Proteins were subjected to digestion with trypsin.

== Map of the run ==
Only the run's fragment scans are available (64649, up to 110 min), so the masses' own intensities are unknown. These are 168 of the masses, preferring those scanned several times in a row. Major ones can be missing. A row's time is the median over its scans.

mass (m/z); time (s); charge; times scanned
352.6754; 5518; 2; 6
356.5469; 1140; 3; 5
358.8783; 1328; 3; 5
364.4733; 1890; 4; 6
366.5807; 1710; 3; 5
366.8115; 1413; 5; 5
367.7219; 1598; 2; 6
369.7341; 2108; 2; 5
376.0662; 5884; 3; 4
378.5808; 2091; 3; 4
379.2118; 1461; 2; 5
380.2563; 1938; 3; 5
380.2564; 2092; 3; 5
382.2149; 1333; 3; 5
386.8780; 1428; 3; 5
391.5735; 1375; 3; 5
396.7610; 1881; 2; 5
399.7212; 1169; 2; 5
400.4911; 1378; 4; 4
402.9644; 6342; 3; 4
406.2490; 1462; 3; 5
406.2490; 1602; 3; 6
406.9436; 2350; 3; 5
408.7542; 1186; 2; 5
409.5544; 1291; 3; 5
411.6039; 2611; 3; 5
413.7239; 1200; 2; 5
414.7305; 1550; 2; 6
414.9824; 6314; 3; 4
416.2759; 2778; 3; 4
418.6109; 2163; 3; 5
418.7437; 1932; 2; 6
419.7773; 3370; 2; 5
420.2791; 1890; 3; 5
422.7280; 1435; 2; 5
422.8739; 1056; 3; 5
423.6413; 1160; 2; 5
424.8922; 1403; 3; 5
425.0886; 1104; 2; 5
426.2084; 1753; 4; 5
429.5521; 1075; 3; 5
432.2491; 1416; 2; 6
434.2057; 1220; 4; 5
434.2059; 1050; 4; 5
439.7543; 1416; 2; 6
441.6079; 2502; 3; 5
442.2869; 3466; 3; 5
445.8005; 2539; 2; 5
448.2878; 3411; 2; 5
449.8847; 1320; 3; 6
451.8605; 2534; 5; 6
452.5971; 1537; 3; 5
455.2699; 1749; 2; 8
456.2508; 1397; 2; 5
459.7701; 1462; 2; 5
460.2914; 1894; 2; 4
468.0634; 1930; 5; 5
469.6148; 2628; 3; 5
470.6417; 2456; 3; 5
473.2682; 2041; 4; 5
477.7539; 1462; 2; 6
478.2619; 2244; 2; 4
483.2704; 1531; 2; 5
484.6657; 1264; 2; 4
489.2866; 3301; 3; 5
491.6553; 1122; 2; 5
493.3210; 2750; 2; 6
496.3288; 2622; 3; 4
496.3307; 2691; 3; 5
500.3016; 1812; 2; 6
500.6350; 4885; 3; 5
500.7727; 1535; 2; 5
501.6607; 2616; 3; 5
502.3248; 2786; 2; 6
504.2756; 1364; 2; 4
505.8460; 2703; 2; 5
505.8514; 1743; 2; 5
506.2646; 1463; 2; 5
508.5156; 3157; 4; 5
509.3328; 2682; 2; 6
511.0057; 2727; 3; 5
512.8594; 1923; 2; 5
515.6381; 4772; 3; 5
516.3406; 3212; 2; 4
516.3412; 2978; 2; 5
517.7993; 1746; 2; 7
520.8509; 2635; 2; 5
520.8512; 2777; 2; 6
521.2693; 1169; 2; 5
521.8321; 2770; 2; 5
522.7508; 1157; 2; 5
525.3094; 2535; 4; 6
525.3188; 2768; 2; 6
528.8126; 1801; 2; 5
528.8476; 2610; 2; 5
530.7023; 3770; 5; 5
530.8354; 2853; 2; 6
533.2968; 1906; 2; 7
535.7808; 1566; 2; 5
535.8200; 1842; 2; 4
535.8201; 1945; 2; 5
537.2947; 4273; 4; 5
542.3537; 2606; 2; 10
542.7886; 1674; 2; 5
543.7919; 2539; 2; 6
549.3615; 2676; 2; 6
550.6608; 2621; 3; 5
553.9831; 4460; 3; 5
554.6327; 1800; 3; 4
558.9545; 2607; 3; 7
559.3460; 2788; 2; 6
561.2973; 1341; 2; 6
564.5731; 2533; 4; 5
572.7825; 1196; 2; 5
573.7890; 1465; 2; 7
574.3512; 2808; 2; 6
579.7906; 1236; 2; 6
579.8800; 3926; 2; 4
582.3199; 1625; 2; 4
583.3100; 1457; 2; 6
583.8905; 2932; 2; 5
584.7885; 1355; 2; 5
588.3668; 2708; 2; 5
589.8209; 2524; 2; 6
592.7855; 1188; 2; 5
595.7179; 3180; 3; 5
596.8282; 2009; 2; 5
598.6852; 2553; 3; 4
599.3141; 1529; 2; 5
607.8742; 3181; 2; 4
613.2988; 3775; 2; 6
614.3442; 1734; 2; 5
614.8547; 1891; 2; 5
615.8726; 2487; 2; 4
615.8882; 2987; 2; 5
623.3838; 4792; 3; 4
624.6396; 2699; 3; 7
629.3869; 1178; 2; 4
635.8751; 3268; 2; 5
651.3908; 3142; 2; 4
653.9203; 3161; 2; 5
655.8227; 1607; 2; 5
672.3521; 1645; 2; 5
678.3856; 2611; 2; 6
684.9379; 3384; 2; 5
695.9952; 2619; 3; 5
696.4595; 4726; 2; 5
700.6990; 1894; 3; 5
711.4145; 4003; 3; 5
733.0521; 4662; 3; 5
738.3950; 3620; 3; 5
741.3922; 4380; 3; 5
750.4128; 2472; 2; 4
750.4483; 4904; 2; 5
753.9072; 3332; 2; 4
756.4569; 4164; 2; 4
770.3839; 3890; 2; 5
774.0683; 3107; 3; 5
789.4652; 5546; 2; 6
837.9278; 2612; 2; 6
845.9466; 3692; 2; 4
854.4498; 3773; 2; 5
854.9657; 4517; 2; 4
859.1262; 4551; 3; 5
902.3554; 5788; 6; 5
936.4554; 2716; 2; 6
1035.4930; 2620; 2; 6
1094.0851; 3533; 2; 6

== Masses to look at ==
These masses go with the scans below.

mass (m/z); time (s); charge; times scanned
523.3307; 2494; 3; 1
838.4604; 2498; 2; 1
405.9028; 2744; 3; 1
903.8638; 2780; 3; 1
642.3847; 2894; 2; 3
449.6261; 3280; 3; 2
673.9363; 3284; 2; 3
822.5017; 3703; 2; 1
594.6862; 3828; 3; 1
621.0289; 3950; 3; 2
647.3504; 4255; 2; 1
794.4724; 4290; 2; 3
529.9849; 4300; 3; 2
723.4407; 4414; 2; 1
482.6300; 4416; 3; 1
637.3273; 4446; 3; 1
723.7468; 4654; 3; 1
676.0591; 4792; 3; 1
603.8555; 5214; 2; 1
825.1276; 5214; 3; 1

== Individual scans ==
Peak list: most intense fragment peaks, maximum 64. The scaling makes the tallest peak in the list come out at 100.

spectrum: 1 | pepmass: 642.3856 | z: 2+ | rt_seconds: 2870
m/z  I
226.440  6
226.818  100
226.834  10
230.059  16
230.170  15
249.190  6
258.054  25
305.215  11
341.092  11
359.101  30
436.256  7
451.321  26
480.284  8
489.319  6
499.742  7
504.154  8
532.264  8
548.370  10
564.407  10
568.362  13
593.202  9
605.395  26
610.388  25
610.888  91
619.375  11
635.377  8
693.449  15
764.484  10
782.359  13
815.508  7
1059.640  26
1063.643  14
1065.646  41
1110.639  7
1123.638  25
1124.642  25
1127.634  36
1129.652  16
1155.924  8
Hits: no reliable match

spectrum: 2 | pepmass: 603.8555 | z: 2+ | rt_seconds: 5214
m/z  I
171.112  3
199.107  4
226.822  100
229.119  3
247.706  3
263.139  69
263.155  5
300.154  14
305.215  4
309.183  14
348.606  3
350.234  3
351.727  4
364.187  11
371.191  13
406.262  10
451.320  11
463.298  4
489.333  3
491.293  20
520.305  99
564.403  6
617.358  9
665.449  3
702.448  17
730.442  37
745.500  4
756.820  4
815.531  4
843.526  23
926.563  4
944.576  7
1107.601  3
Hits:
* (+304.21)-TNPLLTPF (0.99)
Peak identities:
263.139  y2
364.187  y3
406.262  b1
520.305  b2
617.358  b3
730.442  b4
843.526  b5
944.576  b6
926.563  b6-H2O
702.448  a4
815.531  a5
171.112  int TP-CO
199.107  int TP
305.215  tag ion

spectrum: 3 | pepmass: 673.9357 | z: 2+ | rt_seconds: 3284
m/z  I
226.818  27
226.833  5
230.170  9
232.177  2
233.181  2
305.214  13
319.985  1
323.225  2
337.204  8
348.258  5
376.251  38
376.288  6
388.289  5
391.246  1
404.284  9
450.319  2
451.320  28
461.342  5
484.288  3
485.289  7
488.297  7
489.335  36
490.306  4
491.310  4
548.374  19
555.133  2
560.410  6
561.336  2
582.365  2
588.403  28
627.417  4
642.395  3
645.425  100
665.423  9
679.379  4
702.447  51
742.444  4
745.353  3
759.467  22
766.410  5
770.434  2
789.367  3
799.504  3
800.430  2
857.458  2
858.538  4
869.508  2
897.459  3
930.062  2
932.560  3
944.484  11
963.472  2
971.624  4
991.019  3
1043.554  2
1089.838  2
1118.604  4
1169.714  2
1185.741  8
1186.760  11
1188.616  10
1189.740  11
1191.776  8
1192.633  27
Hits:
* (+304.21)-ALVNPPK(+304.21) (0.99)
Peak identities:
451.320  y1
548.374  y2
645.425  y3
759.467  y4
858.538  y5
971.624  y6
376.251  b1
489.335  b2
588.403  b3
702.447  b4
799.504  b5
627.417  y3-H2O
742.444  y4-NH3
348.258  a1
461.342  a2
560.410  a3
665.423  precursor-NH3 2+
305.214  tag ion
Likely co-fragmented peptide: (+304.21)-VSGMSMK(+304.21) (2+, m/z 674.38): b4 679.379, b5 766.410, y4 800.430, y5 857.458, y6 944.484

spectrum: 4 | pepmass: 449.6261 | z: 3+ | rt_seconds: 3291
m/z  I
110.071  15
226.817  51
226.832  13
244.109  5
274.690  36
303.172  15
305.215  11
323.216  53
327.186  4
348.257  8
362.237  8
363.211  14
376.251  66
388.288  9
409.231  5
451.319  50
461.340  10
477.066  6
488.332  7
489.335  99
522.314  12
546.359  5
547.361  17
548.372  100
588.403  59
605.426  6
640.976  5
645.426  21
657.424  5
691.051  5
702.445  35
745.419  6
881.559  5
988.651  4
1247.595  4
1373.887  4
The same neutral mass as scan 3, in a different charge state and at about the same time. Recurring here: that scan's b1, b2, b3, b4, y1, y2 and y3.
Hits:
* (+304.21)-ALVNPPK(+304.21) (0.99)
Peak identities:
451.319  y1
548.372  y2
274.690  y2 2+
645.426  y3
323.216  y3 2+
376.251  b1
489.335  b2
588.403  b3
702.445  b4
348.257  a1
461.340  a2
305.215  tag ion

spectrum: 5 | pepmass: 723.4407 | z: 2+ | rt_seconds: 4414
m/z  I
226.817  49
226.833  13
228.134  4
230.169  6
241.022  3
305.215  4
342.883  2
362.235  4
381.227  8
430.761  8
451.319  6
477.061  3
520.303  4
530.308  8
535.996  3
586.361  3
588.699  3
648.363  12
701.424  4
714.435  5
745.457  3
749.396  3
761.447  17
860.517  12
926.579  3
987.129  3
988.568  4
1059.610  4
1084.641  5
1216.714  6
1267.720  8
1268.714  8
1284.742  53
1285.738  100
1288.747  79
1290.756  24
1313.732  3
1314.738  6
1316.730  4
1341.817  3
Hits:
* (+304.21)-GGTGALVQALVR (0.90)
Peak identities:
586.361  y5
926.579  y9
1084.641  y11
362.235  b1
520.303  b3
648.363  b5
761.447  b6
860.517  b7
988.568  b8
1059.610  b9
714.435  precursor-H2O 2+
305.215  tag ion

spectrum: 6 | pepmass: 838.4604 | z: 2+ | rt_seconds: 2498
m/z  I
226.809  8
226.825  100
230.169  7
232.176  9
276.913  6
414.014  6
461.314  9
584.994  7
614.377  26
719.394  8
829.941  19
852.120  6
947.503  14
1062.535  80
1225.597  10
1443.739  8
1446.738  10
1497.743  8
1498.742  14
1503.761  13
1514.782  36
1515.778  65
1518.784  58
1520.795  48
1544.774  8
Hits:
* (+304.21)-REEVEDYK(+304.21) (0.95)
Peak identities:
614.377  y2
461.314  b1
719.394  b3
947.503  b5
1062.535  b6
1225.597  b7
829.941  precursor-NH3 2+

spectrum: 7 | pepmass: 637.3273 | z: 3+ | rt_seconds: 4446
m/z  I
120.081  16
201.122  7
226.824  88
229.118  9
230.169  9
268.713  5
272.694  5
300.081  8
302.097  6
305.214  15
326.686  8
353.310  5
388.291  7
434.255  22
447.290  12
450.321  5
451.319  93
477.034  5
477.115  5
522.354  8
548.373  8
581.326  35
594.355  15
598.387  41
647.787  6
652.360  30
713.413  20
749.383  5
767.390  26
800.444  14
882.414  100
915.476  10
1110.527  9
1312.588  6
Hits:
* (+304.21)-EFADN(+0.98)LDSDFK(+304.21) (0.99)
Peak identities:
451.319  y1
598.387  y2
713.413  y3
800.444  y4
915.476  y5
434.255  b1
581.326  b2
652.360  b3
767.390  b4
882.414  b5
1110.527  b7
1312.588  b9
749.383  b4-H2O
201.122  int N(+0.98)L-CO
229.118  int N(+0.98)L
302.097  int ADN(+0.98)
120.081  imm F
305.214  tag ion

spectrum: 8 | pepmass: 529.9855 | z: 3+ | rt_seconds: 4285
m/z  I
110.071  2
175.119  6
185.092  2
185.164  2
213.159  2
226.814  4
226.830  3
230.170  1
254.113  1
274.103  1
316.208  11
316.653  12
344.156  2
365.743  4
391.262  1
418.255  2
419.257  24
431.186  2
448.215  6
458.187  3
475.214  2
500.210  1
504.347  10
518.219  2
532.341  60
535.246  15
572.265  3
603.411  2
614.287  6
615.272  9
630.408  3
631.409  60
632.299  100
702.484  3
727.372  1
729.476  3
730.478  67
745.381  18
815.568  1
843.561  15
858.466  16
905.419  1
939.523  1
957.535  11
Hits:
* (+304.21)-NIVVILPSSGER (0.99)
Peak identities:
175.119  y1
448.215  y4
535.246  y5
632.299  y6
316.653  y6 2+
745.381  y7
858.466  y8
957.535  y9
419.257  b1
532.341  b2
631.409  b3
730.478  b4
843.561  b5
344.156  y3-NH3
431.186  y4-NH3
518.219  y5-NH3
614.287  y6-H2O
615.272  y6-NH3
727.372  y7-H2O
939.523  y9-H2O
391.262  a1
504.347  a2
603.411  a3
702.484  a4
815.568  a5
185.092  int PS
185.164  int IV-CO
213.159  int IV
274.103  int SGE
458.187  int PSSGE

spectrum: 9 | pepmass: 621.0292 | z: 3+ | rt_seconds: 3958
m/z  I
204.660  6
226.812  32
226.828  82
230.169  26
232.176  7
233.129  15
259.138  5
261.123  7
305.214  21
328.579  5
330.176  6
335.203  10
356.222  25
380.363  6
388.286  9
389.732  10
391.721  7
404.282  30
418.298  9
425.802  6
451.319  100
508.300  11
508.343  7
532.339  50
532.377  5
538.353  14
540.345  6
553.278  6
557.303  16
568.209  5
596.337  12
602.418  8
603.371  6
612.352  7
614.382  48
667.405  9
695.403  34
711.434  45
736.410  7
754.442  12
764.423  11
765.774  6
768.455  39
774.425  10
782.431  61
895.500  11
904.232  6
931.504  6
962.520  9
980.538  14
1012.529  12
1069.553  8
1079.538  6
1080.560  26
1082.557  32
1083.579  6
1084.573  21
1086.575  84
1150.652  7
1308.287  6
Hits:
* (+304.21)-VQYSPTLGPYK(+304.21) (0.99)
Peak identities:
451.319  y1
614.382  y2
711.434  y3
356.222  y3 2+
768.455  y4
404.282  b1
532.339  b2
695.403  b3
782.431  b4
980.538  b6
764.423  b4-H2O
962.520  b6-H2O
667.405  a3
754.442  a4
233.129  int PY-CO
261.123  int PY
305.214  tag ion

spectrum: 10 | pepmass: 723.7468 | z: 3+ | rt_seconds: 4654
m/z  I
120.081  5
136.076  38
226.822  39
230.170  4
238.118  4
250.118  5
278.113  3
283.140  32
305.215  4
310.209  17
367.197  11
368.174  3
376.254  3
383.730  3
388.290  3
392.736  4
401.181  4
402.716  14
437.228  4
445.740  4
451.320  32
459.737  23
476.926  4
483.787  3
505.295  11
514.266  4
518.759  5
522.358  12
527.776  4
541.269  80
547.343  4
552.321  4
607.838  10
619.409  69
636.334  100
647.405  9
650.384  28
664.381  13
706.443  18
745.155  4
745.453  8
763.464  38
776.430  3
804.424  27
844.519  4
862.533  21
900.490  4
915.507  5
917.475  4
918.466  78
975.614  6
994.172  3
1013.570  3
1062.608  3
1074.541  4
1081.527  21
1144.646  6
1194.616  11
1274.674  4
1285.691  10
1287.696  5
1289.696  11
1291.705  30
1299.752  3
Hits:
* (+304.21)-AEMPANYLIVGSPAK(+304.21) (0.99)
Peak identities:
451.320  y1
522.358  y2
619.409  y3
310.209  y3 2+
706.443  y4
763.464  y5
862.533  y6
975.614  y7
376.254  b1
505.295  b2
636.334  b3
804.424  b5
918.466  b6
1081.527  b7
1194.616  b8
745.453  y5-H2O
844.519  y6-H2O
1289.696  b9-H2O
776.430  a5
250.118  int NY-CO
278.113  int NY
283.140  int PAN
136.076  imm Y
305.215  tag ion

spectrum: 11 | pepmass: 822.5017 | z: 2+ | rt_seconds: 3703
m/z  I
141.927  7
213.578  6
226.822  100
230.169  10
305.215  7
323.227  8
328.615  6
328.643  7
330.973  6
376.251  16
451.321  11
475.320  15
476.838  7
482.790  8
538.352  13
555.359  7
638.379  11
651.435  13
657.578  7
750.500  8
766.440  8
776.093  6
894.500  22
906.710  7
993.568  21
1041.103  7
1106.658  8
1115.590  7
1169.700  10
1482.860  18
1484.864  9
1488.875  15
Hits:
* (+304.21)-AVYQQVISK(+304.21) (0.99)
Peak identities:
451.321  y1
538.352  y2
651.435  y3
750.500  y4
376.251  b1
475.320  b2
638.379  b3
766.440  b4
894.500  b5
993.568  b6
1106.658  b7
305.215  tag ion

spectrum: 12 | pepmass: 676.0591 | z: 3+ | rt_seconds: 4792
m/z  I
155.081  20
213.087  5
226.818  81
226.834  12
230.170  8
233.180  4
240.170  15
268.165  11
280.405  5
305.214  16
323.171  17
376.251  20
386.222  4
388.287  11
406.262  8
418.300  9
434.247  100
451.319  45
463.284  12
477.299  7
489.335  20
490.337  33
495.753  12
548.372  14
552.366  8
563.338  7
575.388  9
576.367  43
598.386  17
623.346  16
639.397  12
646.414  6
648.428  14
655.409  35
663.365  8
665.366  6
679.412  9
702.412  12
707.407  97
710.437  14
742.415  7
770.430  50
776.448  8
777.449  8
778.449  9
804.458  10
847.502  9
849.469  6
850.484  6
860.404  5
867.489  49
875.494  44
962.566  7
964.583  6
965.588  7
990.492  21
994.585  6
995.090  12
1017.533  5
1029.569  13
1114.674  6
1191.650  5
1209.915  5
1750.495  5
Hits: no confident match

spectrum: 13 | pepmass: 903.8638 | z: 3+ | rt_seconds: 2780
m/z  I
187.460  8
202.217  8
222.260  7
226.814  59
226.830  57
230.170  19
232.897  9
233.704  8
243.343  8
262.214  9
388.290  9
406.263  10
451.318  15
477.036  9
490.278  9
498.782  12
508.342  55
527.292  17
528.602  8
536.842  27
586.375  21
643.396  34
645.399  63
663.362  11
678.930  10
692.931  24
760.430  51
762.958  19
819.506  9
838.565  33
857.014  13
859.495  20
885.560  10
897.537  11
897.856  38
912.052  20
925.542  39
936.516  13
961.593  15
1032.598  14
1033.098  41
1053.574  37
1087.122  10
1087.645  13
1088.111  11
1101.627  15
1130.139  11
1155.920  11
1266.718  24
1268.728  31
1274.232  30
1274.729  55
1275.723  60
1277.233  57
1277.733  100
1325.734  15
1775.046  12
Hits: no peptide assigned

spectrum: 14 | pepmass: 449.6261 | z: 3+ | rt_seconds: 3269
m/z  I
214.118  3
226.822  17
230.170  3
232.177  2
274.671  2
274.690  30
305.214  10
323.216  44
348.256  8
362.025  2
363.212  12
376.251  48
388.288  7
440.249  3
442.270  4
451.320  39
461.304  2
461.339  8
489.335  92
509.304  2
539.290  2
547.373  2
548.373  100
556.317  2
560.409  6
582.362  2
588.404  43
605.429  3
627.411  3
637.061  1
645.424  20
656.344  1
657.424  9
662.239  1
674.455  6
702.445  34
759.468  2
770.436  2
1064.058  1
The same precursor as scan 4 and at about the same time. Recurring here: that scan's b2, b3, b4, y1, y2, y2 2+, y3 and y3 2+.
Hits:
* (+304.21)-ALVNPPK(+304.21) (0.99)
Peak identities:
451.320  y1
548.373  y2
274.690  y2 2+
645.424  y3
323.216  y3 2+
759.468  y4
376.251  b1
489.335  b2
588.404  b3
702.445  b4
627.411  y3-H2O
348.256  a1
461.339  a2
560.409  a3
674.455  a4
214.118  int VN
305.214  tag ion

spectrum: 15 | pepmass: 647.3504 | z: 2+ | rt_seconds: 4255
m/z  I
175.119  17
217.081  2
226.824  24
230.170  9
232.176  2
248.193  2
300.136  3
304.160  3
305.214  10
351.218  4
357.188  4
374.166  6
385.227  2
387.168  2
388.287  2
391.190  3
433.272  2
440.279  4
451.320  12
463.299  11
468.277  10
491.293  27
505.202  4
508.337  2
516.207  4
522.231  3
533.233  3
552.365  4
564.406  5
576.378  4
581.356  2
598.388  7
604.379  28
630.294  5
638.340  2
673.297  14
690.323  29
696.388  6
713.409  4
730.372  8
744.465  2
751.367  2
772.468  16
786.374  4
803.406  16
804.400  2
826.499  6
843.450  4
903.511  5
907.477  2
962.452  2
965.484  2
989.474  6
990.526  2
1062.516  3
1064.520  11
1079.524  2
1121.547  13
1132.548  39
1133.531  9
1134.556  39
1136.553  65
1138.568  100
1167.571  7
Hits:
* (+304.21)-WLPAMSER (0.99)
Peak identities:
175.119  y1
304.160  y2
391.190  y3
522.231  y4
690.323  y6
803.406  y7
491.293  b1
604.379  b2
772.468  b4
903.511  b5
990.526  b6
374.166  y3-NH3
505.202  y4-NH3
673.297  y6-NH3
786.374  y7-NH3
463.299  a1
576.378  a2
638.340  precursor-H2O 2+
300.136  int PAM
387.168  int PAMS
516.207  int PAMSE
305.214  tag ion

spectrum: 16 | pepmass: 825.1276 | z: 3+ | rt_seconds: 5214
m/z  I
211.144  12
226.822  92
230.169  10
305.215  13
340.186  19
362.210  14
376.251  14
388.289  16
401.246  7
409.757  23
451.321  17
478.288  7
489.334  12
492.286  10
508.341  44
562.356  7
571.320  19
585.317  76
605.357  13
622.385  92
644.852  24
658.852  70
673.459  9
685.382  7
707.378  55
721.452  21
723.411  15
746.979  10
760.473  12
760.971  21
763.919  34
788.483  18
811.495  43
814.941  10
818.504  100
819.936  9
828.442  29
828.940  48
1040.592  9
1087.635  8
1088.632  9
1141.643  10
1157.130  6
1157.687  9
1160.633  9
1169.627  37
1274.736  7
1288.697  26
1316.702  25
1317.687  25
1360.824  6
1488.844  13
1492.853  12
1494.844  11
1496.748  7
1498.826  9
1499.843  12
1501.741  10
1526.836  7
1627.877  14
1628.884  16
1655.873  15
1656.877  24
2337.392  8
Hits:
* (+304.21)-RFDFLGEFPLEPVNGK(+304.21) (0.99)
Peak identities:
451.321  y1
508.341  y2
622.385  y3
721.452  y4
818.504  y5
409.757  y5 2+
1157.687  y8
723.411  b3
362.210  b3 2+
492.286  b5 2+
1040.592  b6
1169.627  b7
585.317  b7 2+
1316.702  b8
658.852  b8 2+
707.378  b9 2+
1526.836  b10
763.919  b10 2+
1655.873  b11
828.442  b11 2+
605.357  y3-NH3
401.246  y5-NH3 2+
819.936  b11-NH3 2+
1288.697  a8
1627.877  a11
211.144  int PL
340.186  int PLE
305.215  tag ion
828.940  b11 2+ isotope
1628.884  a11 isotope
1656.877  b11 isotope

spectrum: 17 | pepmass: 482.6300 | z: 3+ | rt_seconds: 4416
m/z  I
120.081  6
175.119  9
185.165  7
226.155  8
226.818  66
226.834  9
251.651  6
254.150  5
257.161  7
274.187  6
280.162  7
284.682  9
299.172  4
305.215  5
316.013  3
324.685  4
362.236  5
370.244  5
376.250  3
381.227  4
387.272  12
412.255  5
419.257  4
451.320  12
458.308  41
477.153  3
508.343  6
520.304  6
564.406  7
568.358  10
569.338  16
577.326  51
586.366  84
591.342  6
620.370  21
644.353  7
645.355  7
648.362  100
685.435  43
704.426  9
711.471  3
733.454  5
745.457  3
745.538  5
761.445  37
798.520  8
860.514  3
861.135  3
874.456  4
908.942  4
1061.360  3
The same neutral mass as scan 5, at another charge and at about the same time. The peaks in common include that scan's b1, b3, b5, b6, b7 and y5.
Hits:
* (+304.21)-GGTGALVQALVR (0.99)
Peak identities:
175.119  y1
274.187  y2
387.272  y3
458.308  y4
586.366  y5
685.435  y6
798.520  y7
362.236  b1
419.257  b2
520.304  b3
577.326  b4
648.362  b5
761.445  b6
860.514  b7
257.161  y2-NH3
370.244  y3-NH3
569.338  y5-NH3
620.370  a5
733.454  a6
299.172  int VQA
412.255  int ALVQ
305.215  tag ion

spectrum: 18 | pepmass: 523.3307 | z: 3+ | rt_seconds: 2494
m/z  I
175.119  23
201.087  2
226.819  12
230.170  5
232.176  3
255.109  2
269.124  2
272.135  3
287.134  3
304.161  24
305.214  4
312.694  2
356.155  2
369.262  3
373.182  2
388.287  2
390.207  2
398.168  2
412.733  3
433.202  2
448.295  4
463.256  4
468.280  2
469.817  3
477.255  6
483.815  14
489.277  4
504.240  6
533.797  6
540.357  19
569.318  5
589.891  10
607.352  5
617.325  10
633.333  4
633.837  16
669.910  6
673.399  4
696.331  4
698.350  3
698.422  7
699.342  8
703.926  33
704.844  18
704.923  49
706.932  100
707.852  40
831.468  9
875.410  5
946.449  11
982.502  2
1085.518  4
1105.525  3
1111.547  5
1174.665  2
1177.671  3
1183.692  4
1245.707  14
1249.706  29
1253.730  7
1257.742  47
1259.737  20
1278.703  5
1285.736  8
Hits:
* (+304.21)-K(+304.21)ASAIVTNR (0.90)
Peak identities:
175.119  y1
390.207  y3
489.277  y4
673.399  y6
831.468  y8
369.262  b1 2+
448.295  b3 2+
483.815  b4 2+
540.357  b5 2+
589.891  b6 2+
272.135  y2-NH3
373.182  y3-NH3
305.214  tag ion
Likely co-fragmented peptide: (+304.21)-YRAEELAEER (3+, m/z 523.94): y2 304.161, y3 433.202, y4 504.240, y5 617.325, y7 875.410, y8 946.449

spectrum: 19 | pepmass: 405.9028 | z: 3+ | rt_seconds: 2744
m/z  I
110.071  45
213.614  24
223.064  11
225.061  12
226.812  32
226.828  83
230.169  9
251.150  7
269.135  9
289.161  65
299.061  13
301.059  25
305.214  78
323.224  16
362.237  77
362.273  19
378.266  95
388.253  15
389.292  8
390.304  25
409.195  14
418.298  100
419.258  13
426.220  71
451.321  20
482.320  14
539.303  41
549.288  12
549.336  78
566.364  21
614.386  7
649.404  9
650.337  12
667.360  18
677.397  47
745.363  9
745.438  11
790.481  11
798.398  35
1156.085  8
Hits:
* (+304.21)-IMQLHGGR (0.99)
Peak identities:
289.161  y3
426.220  y4
213.614  y4 2+
539.303  y5
667.360  y6
798.398  y7
418.298  b1
549.336  b2
677.397  b3
790.481  b4
409.195  y4-NH3
650.337  y6-NH3
390.304  a1
649.404  a3
251.150  int LH
110.071  imm H
305.214  tag ion

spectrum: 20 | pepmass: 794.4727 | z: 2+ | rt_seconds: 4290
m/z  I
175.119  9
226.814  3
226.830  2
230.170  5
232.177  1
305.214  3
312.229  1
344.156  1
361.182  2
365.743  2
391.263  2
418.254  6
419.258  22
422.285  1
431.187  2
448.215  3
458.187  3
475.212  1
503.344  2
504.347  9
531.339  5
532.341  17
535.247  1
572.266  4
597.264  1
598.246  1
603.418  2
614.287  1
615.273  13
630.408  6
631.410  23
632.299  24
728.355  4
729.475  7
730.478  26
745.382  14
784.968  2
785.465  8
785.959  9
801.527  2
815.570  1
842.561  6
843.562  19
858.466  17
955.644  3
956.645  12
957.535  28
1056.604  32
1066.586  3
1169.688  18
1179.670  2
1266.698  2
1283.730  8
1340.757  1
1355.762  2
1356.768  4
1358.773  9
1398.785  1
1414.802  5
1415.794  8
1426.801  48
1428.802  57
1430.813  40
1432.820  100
Same neutral mass as scan 8, in a different charge state and at about the same time. Recurring here: scan 8's b5, y1, y4, y5, y6, y7, y8 and y9.
Hits:
* (+304.21)-NIVVILPSSGER (0.99)
Peak identities:
175.119  y1
361.182  y3
448.215  y4
535.247  y5
632.299  y6
745.382  y7
858.466  y8
957.535  y9
1056.604  y10
1169.688  y11
419.258  b1
532.341  b2
631.410  b3
730.478  b4
843.562  b5
956.645  b6
344.156  y3-NH3
431.187  y4-NH3
614.287  y6-H2O
615.273  y6-NH3
728.355  y7-NH3
391.263  a1
504.347  a2
603.418  a3
815.570  a5
785.465  precursor-H2O 2+
785.959  precursor-NH3 2+
312.229  int IVV
458.187  int PSSGE
305.214  tag ion

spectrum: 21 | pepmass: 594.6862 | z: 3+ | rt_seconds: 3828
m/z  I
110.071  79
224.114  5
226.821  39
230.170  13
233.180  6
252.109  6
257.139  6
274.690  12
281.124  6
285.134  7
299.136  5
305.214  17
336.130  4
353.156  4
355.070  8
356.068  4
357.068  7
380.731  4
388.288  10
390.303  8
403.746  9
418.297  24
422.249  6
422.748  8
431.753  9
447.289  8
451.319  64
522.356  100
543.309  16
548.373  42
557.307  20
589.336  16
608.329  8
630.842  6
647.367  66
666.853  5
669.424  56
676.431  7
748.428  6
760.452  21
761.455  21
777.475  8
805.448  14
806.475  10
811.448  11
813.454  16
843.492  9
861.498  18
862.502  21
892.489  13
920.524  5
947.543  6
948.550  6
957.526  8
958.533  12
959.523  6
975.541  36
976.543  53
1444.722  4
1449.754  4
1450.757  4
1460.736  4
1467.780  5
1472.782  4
Hits:
* (+304.21)-AAFPGGSITGAPK(+304.21) (0.90)
Peak identities:
451.319  y1
548.373  y2
274.690  y2 2+
676.431  y4
777.475  y5
447.289  b2
748.428  b5
805.448  b6
892.489  b7
760.452  y5-NH3
380.731  y5-NH3 2+
305.214  tag ion
Likely co-fragmented peptide: (+304.21)-INDLTNHFAK(+304.21) (3+, m/z 594.35): y2 522.356, b3 647.367, y3 669.424, b5 861.498, y5 920.524, b6 975.541

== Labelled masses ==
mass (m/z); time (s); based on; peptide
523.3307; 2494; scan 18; (+304.21)-K(+304.21)ASAIVTNR
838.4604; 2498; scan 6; (+304.21)-REEVEDYK(+304.21)
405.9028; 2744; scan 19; (+304.21)-IMQLHGGR
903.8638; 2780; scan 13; not assigned
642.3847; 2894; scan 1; not assigned
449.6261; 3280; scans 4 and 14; (+304.21)-ALVNPPK(+304.21)
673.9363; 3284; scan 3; (+304.21)-ALVNPPK(+304.21)
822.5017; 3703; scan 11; (+304.21)-AVYQQVISK(+304.21)
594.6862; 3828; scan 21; (+304.21)-AAFPGGSITGAPK(+304.21)
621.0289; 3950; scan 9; (+304.21)-VQYSPTLGPYK(+304.21)
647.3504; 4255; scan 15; (+304.21)-WLPAMSER
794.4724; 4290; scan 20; (+304.21)-NIVVILPSSGER
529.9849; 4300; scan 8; (+304.21)-NIVVILPSSGER
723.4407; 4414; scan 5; (+304.21)-GGTGALVQALVR
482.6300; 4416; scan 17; (+304.21)-GGTGALVQALVR
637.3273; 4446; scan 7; (+304.21)-EFADN(+0.98)LDSDFK(+304.21)
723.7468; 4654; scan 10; (+304.21)-AEMPANYLIVGSPAK(+304.21)
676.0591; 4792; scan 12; not assigned
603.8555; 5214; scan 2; (+304.21)-TNPLLTPF
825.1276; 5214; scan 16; (+304.21)-RFDFLGEFPLEPVNGK(+304.21)